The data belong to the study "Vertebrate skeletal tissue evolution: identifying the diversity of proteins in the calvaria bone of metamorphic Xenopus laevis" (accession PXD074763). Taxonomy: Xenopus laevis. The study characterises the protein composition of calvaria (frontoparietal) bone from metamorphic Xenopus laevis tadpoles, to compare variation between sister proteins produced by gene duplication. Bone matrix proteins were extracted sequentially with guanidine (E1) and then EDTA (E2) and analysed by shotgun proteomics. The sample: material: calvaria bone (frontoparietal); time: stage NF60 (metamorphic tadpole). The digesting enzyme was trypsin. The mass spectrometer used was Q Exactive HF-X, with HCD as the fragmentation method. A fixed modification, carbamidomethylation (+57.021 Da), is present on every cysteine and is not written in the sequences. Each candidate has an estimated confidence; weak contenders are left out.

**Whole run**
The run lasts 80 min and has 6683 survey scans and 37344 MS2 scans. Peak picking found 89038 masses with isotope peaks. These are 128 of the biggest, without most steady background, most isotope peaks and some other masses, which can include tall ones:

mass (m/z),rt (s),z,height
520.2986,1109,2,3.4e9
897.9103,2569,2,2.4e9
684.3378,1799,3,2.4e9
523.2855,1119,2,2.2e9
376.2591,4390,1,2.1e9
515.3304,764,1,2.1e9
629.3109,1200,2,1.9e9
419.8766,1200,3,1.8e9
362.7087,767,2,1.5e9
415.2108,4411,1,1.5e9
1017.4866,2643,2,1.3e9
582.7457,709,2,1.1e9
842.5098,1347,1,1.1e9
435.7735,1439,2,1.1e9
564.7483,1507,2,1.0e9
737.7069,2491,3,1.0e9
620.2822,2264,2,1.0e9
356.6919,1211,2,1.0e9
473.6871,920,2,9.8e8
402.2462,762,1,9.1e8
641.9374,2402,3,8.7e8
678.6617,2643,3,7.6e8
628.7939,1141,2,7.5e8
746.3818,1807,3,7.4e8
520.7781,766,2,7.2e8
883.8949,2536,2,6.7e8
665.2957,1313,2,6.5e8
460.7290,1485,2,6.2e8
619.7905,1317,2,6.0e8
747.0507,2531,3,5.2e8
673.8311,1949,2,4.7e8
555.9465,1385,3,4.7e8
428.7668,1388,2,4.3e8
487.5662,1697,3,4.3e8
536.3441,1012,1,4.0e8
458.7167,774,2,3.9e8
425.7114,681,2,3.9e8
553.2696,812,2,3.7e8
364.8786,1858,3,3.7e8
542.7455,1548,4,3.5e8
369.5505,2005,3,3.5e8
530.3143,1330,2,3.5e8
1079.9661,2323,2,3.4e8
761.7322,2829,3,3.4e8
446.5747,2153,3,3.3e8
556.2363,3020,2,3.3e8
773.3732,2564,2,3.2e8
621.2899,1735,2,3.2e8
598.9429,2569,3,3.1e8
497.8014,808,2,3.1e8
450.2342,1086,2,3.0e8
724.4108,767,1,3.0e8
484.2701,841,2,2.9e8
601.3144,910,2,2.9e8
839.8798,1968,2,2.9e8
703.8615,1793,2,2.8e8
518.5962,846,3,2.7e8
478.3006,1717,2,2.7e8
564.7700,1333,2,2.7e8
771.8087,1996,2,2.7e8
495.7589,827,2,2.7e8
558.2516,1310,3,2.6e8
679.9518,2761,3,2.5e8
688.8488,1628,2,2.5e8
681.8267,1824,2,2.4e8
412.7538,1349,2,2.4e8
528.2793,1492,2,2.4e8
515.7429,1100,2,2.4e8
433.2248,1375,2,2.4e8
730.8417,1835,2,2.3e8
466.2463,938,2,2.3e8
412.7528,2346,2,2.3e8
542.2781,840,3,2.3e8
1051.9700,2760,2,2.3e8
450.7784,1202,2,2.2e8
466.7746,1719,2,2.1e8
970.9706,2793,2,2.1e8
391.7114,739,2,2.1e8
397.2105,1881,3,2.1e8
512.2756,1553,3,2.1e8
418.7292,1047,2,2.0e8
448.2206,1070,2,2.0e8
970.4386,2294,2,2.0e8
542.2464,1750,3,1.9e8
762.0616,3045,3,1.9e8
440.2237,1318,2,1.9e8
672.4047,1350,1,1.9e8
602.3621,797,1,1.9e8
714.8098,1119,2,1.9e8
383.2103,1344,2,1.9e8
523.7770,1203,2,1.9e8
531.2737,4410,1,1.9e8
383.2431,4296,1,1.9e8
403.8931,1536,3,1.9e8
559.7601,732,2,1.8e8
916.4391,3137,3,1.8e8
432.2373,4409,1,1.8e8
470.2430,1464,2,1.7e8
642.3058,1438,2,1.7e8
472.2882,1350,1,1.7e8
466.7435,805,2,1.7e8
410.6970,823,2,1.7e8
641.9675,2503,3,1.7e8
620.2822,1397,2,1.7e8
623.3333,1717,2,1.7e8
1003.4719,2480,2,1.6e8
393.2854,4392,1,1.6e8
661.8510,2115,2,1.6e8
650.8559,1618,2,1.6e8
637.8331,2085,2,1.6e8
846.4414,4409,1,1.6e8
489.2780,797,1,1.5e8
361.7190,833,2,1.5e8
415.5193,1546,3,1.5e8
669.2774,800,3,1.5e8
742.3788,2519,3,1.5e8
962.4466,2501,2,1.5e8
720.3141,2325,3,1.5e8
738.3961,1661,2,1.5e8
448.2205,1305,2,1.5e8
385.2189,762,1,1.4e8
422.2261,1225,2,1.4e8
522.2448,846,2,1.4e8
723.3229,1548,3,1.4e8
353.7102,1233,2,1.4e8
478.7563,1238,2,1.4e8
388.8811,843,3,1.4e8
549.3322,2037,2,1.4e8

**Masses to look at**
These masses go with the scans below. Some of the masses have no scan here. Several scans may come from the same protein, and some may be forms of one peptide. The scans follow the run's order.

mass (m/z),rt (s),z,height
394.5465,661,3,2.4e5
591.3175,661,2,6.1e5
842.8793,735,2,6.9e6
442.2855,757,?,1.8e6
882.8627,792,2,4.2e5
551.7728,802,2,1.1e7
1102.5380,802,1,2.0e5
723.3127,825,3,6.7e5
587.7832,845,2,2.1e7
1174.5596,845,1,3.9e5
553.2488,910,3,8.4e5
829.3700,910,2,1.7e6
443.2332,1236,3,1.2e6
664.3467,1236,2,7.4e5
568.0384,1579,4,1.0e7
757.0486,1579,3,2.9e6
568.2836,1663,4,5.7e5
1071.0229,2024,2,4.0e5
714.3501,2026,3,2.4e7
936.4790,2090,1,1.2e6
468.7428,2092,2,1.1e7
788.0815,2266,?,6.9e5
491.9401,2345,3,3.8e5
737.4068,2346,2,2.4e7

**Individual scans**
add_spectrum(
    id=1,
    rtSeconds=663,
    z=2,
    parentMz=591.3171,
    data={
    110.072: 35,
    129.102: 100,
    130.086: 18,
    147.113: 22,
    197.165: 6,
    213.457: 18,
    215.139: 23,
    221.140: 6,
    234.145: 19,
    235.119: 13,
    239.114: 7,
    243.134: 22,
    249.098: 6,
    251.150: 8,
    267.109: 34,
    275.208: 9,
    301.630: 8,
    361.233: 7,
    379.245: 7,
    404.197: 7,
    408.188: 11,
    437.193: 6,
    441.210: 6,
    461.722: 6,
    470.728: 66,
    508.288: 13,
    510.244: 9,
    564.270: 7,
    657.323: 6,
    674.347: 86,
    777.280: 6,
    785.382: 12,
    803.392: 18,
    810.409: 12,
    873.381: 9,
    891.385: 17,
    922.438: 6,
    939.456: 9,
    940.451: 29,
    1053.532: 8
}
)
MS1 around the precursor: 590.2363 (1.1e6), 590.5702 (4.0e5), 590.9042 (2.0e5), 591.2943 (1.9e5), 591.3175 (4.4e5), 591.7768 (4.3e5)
Peak identities: 147.113 [y1], 234.145 [y2], 674.347 [y6], 803.392 [y7], 940.451 [y8], 470.728 [y8++], 1053.532 [y9], 379.245 [b3], 508.288 [b4], 129.102 [y1-H2O], 130.086 [y1-NH3], 657.323 [y6-NH3], 785.382 [y7-H2O], 922.438 [y8-H2O], 461.722 [y8-H2O++], 361.233 [b3-H2O], 239.114 [int. HE-CO], 249.098 [int. HE-H2O], 251.150 [int. IH], 267.109 [int. HE], 441.210 [int. PNTQ], 110.072 [imm. H]
Best candidate: KIHEPNTQSK
How sure: 0.99

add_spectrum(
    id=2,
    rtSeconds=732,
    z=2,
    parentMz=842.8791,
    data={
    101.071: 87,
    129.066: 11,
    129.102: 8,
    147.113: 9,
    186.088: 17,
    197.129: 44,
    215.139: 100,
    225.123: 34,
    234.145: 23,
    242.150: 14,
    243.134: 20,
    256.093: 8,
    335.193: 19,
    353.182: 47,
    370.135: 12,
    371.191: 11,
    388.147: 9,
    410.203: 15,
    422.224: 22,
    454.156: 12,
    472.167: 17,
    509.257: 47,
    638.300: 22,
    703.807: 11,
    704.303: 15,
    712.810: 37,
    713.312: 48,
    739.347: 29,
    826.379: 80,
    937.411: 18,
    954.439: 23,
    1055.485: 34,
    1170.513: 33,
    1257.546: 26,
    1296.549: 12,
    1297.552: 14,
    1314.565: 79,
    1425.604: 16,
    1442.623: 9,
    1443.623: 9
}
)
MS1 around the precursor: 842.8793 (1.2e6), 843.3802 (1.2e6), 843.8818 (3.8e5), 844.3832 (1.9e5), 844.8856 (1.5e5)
Peak identities: 147.113 [y1], 234.145 [y2], 335.193 [y3], 422.224 [y4], 509.257 [y5], 638.300 [y6], 739.347 [y7], 826.379 [y8], 954.439 [y9], 1055.485 [y10], 1170.513 [y11], 1257.546 [y12], 1314.565 [y13], 1442.623 [y14], 243.134 [b2], 371.191 [b3], 129.102 [y1-H2O], 937.411 [y9-NH3], 1296.549 [y13-H2O], 1425.604 [y14-NH3], 712.810 [y14-H2O++], 225.123 [b2-H2O], 353.182 [b3-H2O], 410.203 [b4-H2O], 713.312 [b7-H2O], 215.139 [a2], 186.088 [int. QG], 242.150 [int. IQ], 388.147 [int. QGSD], 101.071 [imm. Q], 1297.552 [y13-H2O iso1], 1443.623 [y14 iso1]
Best candidate: EIQGSDTQSTESSTSK
How sure: 0.99

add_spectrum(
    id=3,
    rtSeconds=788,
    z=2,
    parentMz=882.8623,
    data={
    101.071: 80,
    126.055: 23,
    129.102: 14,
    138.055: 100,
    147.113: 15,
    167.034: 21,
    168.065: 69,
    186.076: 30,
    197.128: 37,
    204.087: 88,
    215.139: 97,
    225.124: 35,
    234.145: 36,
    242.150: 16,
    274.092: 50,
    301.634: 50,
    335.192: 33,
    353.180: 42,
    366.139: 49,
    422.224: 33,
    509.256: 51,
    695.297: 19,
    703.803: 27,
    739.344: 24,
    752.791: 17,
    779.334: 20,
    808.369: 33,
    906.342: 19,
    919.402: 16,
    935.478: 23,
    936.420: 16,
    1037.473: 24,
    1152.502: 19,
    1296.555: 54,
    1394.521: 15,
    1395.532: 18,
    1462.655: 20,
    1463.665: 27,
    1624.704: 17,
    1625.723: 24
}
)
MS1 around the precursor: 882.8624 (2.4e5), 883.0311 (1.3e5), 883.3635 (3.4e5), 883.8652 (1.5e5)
Relative to scan 2, this peptide measures about 79.97 Da heavier. Shared peaks include that scan's y1, y2, y3, y4, y5 and y7. Moved by the same mass: scan 2's y8 to 906.342, y13 to 1394.521.
Peak identities: 147.113 [y1], 234.145 [y2], 335.192 [y3], 422.224 [y4], 509.256 [y5], 739.344 [y7], 906.342 [y8], 1394.521 [y13], 129.102 [y1-H2O], 808.369 [y8-H3PO4], 936.420 [y9-H3PO4], 1037.473 [y10-H3PO4], 1152.502 [y11-H3PO4], 1296.555 [y13-H3PO4], 752.791 [y14-H2O++], 225.124 [b2-H2O], 353.180 [b3-H2O], 215.139 [a2], 242.150 [int. IQ], 101.071 [imm. Q], 1395.532 [y13 iso1]
Best candidate: EIQGSDTQS(ph)TESSTSK
How sure: 0.99

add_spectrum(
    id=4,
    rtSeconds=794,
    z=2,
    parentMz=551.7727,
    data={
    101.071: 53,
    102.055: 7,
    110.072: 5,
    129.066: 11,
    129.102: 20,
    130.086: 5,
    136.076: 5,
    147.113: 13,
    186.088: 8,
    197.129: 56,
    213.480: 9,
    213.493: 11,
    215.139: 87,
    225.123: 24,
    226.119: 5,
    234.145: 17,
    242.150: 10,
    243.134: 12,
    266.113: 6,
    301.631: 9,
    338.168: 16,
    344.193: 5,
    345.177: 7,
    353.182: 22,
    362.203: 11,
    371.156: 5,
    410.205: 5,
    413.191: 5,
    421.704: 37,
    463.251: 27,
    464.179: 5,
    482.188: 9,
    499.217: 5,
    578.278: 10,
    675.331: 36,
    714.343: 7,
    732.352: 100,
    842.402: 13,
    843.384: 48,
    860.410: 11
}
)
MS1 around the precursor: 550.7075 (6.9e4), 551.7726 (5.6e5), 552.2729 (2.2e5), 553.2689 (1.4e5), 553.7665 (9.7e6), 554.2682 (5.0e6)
Peak identities: 147.113 [y1], 234.145 [y2], 362.203 [y3], 463.251 [y4], 578.278 [y5], 675.331 [y6], 338.168 [y6++], 732.352 [y7], 860.410 [y8], 243.134 [b2], 129.102 [y1-H2O], 130.086 [y1-NH3], 344.193 [y3-H2O], 345.177 [y3-NH3], 714.343 [y7-H2O], 842.402 [y8-H2O], 843.384 [y8-NH3], 421.704 [y8-H2O++], 225.123 [b2-H2O], 353.182 [b3-H2O], 410.205 [b4-H2O], 102.055 [a1], 215.139 [a2], 186.088 [int. QG], 242.150 [int. IQ], 371.156 [int. GPDT], 101.071 [imm. Q]
Best candidate: EIQGPDTQSK
How sure: 0.99

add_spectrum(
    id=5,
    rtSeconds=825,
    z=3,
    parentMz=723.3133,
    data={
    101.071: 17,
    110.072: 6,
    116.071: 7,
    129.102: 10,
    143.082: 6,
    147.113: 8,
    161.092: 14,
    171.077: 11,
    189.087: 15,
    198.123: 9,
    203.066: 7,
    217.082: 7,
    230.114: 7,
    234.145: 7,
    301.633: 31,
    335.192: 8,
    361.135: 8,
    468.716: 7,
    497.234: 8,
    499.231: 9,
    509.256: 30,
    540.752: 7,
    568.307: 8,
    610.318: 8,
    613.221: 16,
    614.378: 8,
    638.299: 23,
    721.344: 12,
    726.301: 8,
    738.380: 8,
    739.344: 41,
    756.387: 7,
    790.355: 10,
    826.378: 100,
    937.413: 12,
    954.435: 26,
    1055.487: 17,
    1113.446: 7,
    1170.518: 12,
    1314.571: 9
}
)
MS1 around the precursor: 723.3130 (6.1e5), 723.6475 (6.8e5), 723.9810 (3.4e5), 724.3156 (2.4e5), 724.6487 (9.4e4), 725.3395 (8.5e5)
Relative to scan 3, this peptide measures about 403.21 Da heavier. The peaks in common include scan 3's y1, y2, y3, y5 and y7.
Peak identities: 147.113 [y1], 234.145 [y2], 335.192 [y3], 509.256 [y5], 638.299 [y6], 739.344 [y7], 826.378 [y8], 954.435 [y9], 1055.487 [y10], 1170.518 [y11], 1314.571 [y13], 189.087 [b2], 613.221 [b5], 726.301 [b6], 1113.446 [b10], 129.102 [y1-H2O], 721.344 [y7-H2O], 937.413 [y9-NH3], 468.716 [y9-H2O++], 171.077 [b2-H2O], 756.387 [b7-H3PO4], 161.092 [a2], 203.066 [int. SD], 217.082 [int. DT], 230.114 [int. TQ], 361.135 [int. GSDT], 101.071 [imm. Q]
Best candidate: STS(ph)KEIQGSDTQSTESSTSK
How sure: 0.80
Other candidates: S(ph)TSKEIQGSDTQSTESSTSK (confidence 0.10)
Same sequence; the site is what is uncertain.

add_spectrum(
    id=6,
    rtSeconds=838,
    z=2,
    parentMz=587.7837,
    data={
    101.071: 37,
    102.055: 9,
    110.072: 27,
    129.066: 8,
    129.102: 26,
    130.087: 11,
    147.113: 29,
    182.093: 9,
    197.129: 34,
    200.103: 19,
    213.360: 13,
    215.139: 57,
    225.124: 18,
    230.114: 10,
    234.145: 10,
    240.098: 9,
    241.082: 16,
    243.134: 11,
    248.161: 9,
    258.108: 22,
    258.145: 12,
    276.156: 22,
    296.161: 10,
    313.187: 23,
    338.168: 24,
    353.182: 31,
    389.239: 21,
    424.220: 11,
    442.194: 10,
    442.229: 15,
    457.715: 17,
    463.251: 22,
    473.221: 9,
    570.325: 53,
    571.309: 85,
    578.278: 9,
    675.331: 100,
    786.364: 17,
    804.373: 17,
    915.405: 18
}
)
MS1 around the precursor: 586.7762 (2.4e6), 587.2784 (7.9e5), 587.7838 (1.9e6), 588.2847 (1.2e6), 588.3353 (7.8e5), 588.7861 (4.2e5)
Peak identities: 147.113 [y1], 234.145 [y2], 463.251 [y4], 578.278 [y5], 675.331 [y6], 338.168 [y6++], 804.373 [y7], 243.134 [b2], 129.102 [y1-H2O], 130.087 [y1-NH3], 786.364 [y7-H2O], 915.405 [y8-NH3], 457.715 [y8-H2O++], 225.124 [b2-H2O], 353.182 [b3-H2O], 102.055 [a1], 215.139 [a2], 230.114 [int. TQ], 240.098 [int. QE-H2O], 258.108 [int. QE], 442.194 [int. PDTQ], 101.071 [imm. Q]
Best candidate: EIQEPDTQSK
How sure: 0.99

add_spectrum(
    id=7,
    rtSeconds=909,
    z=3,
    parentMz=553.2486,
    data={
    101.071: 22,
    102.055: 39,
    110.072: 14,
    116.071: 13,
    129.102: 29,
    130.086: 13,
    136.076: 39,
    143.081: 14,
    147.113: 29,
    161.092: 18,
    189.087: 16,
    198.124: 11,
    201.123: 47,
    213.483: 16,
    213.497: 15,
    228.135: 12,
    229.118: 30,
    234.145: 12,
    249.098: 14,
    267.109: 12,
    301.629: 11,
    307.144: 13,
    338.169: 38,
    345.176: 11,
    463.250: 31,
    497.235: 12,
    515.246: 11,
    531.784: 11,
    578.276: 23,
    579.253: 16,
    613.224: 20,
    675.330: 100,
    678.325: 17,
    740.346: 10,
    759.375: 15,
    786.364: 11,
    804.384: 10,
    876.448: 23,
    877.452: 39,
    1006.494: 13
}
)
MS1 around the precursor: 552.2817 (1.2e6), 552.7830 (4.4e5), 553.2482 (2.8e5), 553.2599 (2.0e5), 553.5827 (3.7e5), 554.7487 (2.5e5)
Relative to scan 6, the neutral mass is about 483.17 Da heavier. Shared peaks include that scan's y1, y2, y4, y5, y6 and y6++.
Peak identities: 147.113 [y1], 234.145 [y2], 463.250 [y4], 578.276 [y5], 675.330 [y6], 338.169 [y6++], 189.087 [b2], 613.224 [b5], 129.102 [y1-H2O], 130.086 [y1-NH3], 345.176 [y3-NH3], 786.364 [y7-H2O], 515.246 [b5-H3PO4], 161.092 [a2], 101.071 [imm. Q], 102.055 [imm. E]
Best candidate: STS(ph)KEIQEPDTQSK
How sure: 0.85
Other candidates: S(ph)TSKEIQEPDTQSK (confidence 0.05)
Same sequence; the site is what is uncertain.

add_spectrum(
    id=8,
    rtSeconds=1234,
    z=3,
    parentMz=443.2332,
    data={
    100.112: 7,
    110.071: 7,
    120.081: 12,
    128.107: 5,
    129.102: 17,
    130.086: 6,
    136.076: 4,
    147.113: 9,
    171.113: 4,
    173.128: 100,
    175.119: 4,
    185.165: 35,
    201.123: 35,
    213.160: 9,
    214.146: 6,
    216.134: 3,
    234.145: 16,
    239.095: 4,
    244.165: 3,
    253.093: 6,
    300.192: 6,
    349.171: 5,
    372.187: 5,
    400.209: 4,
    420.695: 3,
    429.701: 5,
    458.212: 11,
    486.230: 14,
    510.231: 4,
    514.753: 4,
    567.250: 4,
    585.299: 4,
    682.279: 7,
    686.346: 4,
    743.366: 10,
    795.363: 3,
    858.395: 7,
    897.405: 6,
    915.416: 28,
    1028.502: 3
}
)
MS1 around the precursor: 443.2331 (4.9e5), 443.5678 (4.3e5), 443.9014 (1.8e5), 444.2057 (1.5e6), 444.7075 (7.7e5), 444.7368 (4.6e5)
Peak identities: 147.113 [y1], 234.145 [y2], 349.171 [y3], 486.230 [y4], 585.299 [y5], 686.346 [y6], 743.366 [y7], 372.187 [y7++], 858.395 [y8], 429.701 [y8++], 915.416 [y9], 458.212 [y9++], 1028.502 [y10], 514.753 [y10++], 201.123 [b2], 300.192 [b3], 129.102 [y1-H2O], 130.086 [y1-NH3], 216.134 [y2-H2O], 420.695 [y8-H2O++], 897.405 [y9-H2O], 173.128 [a2], 171.113 [int. LG], 185.165 [int. IV-CO], 213.160 [int. IV], 253.093 [int. HD], 110.071 [imm. H]
Best candidate: SIVLGN(deam)GTVHDSK
How sure: 0.99

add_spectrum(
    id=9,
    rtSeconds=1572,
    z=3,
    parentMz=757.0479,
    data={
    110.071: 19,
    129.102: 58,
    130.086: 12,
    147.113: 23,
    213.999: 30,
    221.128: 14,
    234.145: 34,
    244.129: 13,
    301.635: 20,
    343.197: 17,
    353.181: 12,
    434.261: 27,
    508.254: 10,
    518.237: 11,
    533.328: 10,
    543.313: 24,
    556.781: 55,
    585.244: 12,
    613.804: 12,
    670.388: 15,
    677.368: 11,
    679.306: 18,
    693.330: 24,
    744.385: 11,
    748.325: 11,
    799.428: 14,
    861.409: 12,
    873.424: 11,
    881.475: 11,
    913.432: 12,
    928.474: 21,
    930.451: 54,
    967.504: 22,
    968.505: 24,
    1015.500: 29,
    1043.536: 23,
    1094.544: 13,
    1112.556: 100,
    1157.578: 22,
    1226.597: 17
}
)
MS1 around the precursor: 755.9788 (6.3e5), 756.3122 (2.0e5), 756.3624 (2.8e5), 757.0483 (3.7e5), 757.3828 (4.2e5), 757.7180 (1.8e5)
Peak identities: 147.113 [y1], 234.145 [y2], 434.261 [y4], 533.328 [y5], 670.388 [y6], 799.428 [y7], 928.474 [y8], 1015.500 [y9], 508.254 [y9++], 1112.556 [y10], 556.781 [y10++], 1226.597 [y11], 613.804 [y11++], 244.129 [b2], 343.197 [b3], 543.313 [b5], 744.385 [b7], 873.424 [b8], 930.451 [b9], 1043.536 [b10], 1157.578 [b11], 129.102 [y1-H2O], 130.086 [y1-NH3], 1094.544 [y10-H2O], 913.432 [b9-NH3], 679.306 [int. PSEEHV], 110.071 [imm. H]
Best candidate: KDVSLSNEGLNPSEEHVSISK
How sure: 0.99

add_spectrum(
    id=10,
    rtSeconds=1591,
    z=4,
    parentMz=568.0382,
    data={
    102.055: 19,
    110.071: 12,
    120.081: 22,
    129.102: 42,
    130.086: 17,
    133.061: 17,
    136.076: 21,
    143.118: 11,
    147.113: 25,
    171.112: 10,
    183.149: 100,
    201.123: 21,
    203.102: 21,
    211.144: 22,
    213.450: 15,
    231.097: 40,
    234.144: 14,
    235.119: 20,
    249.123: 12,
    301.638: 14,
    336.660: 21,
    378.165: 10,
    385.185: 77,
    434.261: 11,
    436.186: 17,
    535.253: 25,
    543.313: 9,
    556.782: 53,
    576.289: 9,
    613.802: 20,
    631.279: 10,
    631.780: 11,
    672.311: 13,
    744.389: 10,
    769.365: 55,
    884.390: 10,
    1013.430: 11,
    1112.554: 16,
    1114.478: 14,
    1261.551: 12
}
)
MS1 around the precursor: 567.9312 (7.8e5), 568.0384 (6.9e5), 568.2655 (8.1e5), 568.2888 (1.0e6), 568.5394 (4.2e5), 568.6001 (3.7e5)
The same neutral mass as scan 9, in a different charge state and at about the same time. The peaks in common include scan 9's b5, b7, y1, y2, y4, y10, y10++ and y11++.
Peak identities: 147.113 [y1], 234.144 [y2], 434.261 [y4], 1112.554 [y10], 556.782 [y10++], 613.802 [y11++], 543.313 [b5], 744.389 [b7], 129.102 [y1-H2O], 130.086 [y1-NH3], 102.055 [imm. E], 110.071 [imm. H]
Best candidate: KDVSLSNEGLNPSEEHVSISK
How sure: 0.90

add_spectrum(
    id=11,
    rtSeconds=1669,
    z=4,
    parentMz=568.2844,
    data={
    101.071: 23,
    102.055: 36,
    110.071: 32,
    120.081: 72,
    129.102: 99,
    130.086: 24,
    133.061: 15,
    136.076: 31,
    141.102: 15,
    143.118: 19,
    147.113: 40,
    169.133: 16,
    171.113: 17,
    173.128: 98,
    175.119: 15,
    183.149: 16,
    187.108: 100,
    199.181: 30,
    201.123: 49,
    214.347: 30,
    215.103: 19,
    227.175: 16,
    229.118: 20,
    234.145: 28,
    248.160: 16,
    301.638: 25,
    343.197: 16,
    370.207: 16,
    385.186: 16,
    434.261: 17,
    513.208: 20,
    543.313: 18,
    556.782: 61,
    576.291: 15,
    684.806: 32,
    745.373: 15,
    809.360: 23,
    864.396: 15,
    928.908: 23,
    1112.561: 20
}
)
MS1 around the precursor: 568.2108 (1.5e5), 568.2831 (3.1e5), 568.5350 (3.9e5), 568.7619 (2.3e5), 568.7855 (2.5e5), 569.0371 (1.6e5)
Relative to scan 10, this peptide measures about 0.98 Da heavier. Shared peaks include that scan's b5, y1, y2, y4, y10 and y10++. Moved by the same mass: that scan's b7 to 745.373.
Peak identities: 147.113 [y1], 234.145 [y2], 434.261 [y4], 1112.561 [y10], 556.782 [y10++], 343.197 [b3], 543.313 [b5], 745.373 [b7], 129.102 [y1-H2O], 130.086 [y1-NH3], 102.055 [imm. E], 110.071 [imm. H]
Best candidate: KDVSLSN(deam)EGLNPSEEHVSISK
How sure: 0.80
Other candidates: KDVSLSNEGLN(deam)PSEEHVSISK (confidence 0.05)
Same sequence; the site is what is uncertain.

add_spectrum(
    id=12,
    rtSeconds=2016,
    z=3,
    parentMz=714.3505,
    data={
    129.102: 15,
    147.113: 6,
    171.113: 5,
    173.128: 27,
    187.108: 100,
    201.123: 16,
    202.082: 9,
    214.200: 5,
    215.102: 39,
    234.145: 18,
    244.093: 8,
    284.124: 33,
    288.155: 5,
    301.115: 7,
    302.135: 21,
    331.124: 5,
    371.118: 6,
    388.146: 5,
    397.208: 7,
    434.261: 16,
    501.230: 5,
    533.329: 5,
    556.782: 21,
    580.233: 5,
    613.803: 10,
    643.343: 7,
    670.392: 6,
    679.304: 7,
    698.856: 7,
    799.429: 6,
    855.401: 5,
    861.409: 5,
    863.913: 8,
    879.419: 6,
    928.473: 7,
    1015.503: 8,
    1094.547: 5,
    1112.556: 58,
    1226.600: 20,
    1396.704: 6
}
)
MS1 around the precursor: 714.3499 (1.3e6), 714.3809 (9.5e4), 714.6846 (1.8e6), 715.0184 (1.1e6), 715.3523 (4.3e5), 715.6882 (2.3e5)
Compared with scan 9, the neutral mass is about 128.09 Da lighter. Recurring here: that scan's y6, y7, y8, y9, y10, y10++, y11 and y11++. Shifted by that mass: scan 9's b3 to 215.102 (b2 here).
Peak identities: 147.113 [y1], 234.145 [y2], 434.261 [y4], 533.329 [y5], 670.392 [y6], 799.429 [y7], 928.473 [y8], 1015.503 [y9], 1112.556 [y10], 556.782 [y10++], 1226.600 [y11], 613.803 [y11++], 1396.704 [y13], 698.856 [y13++], 863.913 [y16++], 215.102 [b2], 302.135 [b3], 129.102 [y1-H2O], 1094.547 [y10-H2O], 855.401 [y16-NH3++], 284.124 [b3-H2O], 397.208 [b4-H2O], 187.108 [a2], 171.113 [int. GL], 173.128 [int. SL-CO], 201.123 [int. SL], 202.082 [int. SN], 244.093 [int. NE], 288.155 [int. SLS], 301.115 [int. NEG], 331.124 [int. SNE], 388.146 [int. SNEG], 580.233 [int. PSEEH], 679.304 [int. PSEEHV]
Best candidate: DVSLSNEGLNPSEEHVSISK
How sure: 0.99

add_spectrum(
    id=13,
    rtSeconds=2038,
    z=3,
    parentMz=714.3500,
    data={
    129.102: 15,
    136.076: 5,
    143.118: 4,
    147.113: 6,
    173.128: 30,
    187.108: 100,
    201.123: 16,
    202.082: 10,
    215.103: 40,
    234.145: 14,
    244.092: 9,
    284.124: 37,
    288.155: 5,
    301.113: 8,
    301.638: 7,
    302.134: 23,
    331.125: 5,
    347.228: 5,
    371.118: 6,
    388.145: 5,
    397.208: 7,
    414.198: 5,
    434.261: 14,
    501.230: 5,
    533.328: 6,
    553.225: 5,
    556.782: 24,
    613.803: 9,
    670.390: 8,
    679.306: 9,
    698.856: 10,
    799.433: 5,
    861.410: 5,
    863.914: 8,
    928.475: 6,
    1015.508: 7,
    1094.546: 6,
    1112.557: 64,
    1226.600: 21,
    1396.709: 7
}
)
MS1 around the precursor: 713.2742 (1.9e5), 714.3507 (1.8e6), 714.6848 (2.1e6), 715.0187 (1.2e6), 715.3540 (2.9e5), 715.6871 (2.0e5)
The same precursor as scan 12 and at about the same time. Shared peaks include scan 12's y9, y10, y10++, y11, y11++, y13, y13++ and y16++.
Peak identities: 147.113 [y1], 234.145 [y2], 347.228 [y3], 434.261 [y4], 533.328 [y5], 670.390 [y6], 799.433 [y7], 928.475 [y8], 1015.508 [y9], 1112.557 [y10], 556.782 [y10++], 1226.600 [y11], 613.803 [y11++], 1396.709 [y13], 698.856 [y13++], 863.914 [y16++], 215.103 [b2], 302.134 [b3], 129.102 [y1-H2O], 1094.546 [y10-H2O], 284.124 [b3-H2O], 397.208 [b4-H2O], 187.108 [a2], 173.128 [int. SL-CO], 201.123 [int. SL], 202.082 [int. SN], 244.092 [int. NE], 288.155 [int. SLS], 301.113 [int. NEG], 331.125 [int. SNE], 388.145 [int. SNEG], 414.198 [int. NEGL], 679.306 [int. PSEEHV]
Best candidate: DVSLSNEGLNPSEEHVSISK
How sure: 0.99

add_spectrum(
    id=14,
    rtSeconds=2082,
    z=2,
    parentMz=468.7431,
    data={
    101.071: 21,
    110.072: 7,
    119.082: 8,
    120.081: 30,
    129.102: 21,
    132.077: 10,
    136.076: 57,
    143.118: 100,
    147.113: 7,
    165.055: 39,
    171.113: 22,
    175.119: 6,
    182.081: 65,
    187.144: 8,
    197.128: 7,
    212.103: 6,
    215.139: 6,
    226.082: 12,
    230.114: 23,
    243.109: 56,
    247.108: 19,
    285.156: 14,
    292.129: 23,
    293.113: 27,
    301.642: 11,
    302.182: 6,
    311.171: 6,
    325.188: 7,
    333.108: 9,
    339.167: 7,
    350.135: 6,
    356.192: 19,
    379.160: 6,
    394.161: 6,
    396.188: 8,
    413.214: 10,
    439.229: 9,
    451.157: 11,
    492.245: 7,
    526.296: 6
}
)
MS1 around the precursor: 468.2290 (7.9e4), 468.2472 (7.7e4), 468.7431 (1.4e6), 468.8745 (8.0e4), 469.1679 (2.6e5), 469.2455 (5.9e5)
Peak identities: 182.081 [y1], 171.113 [b2], 285.156 [b3], 413.214 [b4], 526.296 [b5], 292.129 [y2-H2O], 293.113 [y2-NH3], 394.161 [y3-NH3], 396.188 [b4-NH3], 143.118 [a2], 187.144 [int. LT-CO], 197.128 [int. LT-H2O], 212.103 [int. TQ-H2O], 215.139 [int. LT], 230.114 [int. TQ], 243.109 [int. NQ], 356.192 [int. INQ], 101.071 [imm. Q], 136.076 [imm. Y]
Best candidate: GINQLTQY
How sure: 0.99

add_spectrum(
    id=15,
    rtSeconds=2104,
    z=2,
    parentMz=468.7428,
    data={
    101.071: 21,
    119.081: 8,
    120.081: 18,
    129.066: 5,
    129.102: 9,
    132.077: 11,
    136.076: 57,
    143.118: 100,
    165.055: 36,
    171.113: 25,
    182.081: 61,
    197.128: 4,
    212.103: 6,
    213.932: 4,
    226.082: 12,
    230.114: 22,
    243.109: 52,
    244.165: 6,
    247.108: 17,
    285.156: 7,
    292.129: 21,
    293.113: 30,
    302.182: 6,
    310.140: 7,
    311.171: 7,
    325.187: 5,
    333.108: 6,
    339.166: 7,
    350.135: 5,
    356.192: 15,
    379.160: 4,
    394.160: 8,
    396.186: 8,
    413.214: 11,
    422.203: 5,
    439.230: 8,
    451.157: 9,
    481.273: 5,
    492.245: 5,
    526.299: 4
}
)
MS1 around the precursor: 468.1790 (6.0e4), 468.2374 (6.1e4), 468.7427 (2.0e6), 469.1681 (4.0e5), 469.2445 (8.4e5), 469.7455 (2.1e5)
Same precursor as scan 14 and at about the same time. Recurring here: scan 14's b2, b3, b4, b5 and y1.
Peak identities: 182.081 [y1], 310.140 [y2], 171.113 [b2], 285.156 [b3], 413.214 [b4], 526.299 [b5], 292.129 [y2-H2O], 293.113 [y2-NH3], 394.160 [y3-NH3], 396.186 [b4-NH3], 143.118 [a2], 212.103 [int. TQ-H2O], 230.114 [int. TQ], 243.109 [int. NQ], 356.192 [int. INQ], 101.071 [imm. Q], 136.076 [imm. Y]
Best candidate: GINQLTQY
How sure: 0.99

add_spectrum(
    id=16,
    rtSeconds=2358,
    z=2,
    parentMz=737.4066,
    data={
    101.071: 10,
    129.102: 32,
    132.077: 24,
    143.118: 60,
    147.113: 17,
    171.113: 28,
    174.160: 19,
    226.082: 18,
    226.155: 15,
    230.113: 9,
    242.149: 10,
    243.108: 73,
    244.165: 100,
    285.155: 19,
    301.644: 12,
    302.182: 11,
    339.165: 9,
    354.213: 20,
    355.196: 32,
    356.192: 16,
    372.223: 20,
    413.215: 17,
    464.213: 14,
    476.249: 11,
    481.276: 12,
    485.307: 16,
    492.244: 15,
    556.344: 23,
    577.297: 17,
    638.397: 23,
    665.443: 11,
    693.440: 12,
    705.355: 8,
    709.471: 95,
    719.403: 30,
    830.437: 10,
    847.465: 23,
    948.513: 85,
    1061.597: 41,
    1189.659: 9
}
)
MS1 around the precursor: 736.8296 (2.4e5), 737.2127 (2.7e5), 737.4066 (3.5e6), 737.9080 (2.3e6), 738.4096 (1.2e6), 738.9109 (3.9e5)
Against scan 14, the neutral mass is about 537.33 Da heavier. Recurring here: scan 14's b2, b3 and b4. Shifted by that mass: that scan's y1 to 719.403 (y6 here).
Peak identities: 147.113 [y1], 244.165 [y2], 372.223 [y3], 485.307 [y4], 556.344 [y5], 719.403 [y6], 847.465 [y7], 948.513 [y8], 1061.597 [y9], 1189.659 [y10], 171.113 [b2], 285.155 [b3], 413.215 [b4], 129.102 [y1-H2O], 226.155 [y2-H2O], 354.213 [y3-H2O], 355.196 [y3-NH3], 830.437 [y7-NH3], 143.118 [a2], 230.113 [int. TQ], 242.149 [int. QL], 243.108 [int. NQ], 356.192 [int. INQ], 464.213 [int. TQYA], 476.249 [int. QYAL], 101.071 [imm. Q]
Best candidate: GINQLTQYALQPK
How sure: 0.99

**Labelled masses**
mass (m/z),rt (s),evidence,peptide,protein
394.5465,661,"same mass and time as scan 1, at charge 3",KIHEPNTQSK,Uncharacterized protein (A0A974I303)
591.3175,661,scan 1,KIHEPNTQSK,Uncharacterized protein (A0A974I303)
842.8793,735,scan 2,EIQGSDTQSTESSTSK,Uncharacterized protein (A0A974I303)
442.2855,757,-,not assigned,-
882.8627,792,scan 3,EIQGSDTQS(ph)TESSTSK,Uncharacterized protein (A0A974I303)
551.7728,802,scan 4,EIQGPDTQSK,Uncharacterized protein (A0A974I303)
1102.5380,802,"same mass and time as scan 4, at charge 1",EIQGPDTQSK,Uncharacterized protein (A0A974I303)
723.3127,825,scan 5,STS(ph)KEIQGSDTQSTESSTSK (site uncertain),Uncharacterized protein (A0A974I303)
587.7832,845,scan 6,EIQEPDTQSK,Uncharacterized protein (A0A974I303)
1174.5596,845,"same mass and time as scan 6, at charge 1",EIQEPDTQSK,Uncharacterized protein (A0A974I303)
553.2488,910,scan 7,STS(ph)KEIQEPDTQSK (site uncertain),Uncharacterized protein (A0A974I303)
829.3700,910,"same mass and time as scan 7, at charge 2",STS(ph)KEIQEPDTQSK (site uncertain),Uncharacterized protein (A0A974I303)
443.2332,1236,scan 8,SIVLGN(deam)GTVHDSK,Uncharacterized protein (A0A974I303)
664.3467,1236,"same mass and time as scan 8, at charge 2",SIVLGN(deam)GTVHDSK,Uncharacterized protein (A0A974I303)
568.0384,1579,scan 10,KDVSLSNEGLNPSEEHVSISK,Uncharacterized protein (A0A974I303)
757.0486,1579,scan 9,KDVSLSNEGLNPSEEHVSISK,Uncharacterized protein (A0A974I303)
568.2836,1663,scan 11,KDVSLSN(deam)EGLNPSEEHVSISK (site uncertain),Uncharacterized protein (A0A974I303)
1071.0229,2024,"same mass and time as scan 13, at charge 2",DVSLSNEGLNPSEEHVSISK,Uncharacterized protein (A0A974I303)
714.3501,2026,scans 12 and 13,DVSLSNEGLNPSEEHVSISK,Uncharacterized protein (A0A974I303)
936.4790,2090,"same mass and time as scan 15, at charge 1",GINQLTQY,Uncharacterized protein (A0A974I303)
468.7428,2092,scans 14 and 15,GINQLTQY,Uncharacterized protein (A0A974I303)
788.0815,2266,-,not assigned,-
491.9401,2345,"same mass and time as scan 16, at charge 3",GINQLTQYALQPK,Uncharacterized protein (A0A974I303)
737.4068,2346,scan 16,GINQLTQYALQPK,Uncharacterized protein (A0A974I303)

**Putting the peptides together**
- Scans 1, 2, 3, 4, 5, 6, 7, 8, 9, 10, 11, 12, 13, 14, 15 and 16: 11 peptides of Uncharacterized protein (XELAEV_18005805mg, A0A974I303). These scans cover residues 556-565, 569-582, 603-635, 671-680, 751-771 and 987-999 of its 1090 residues.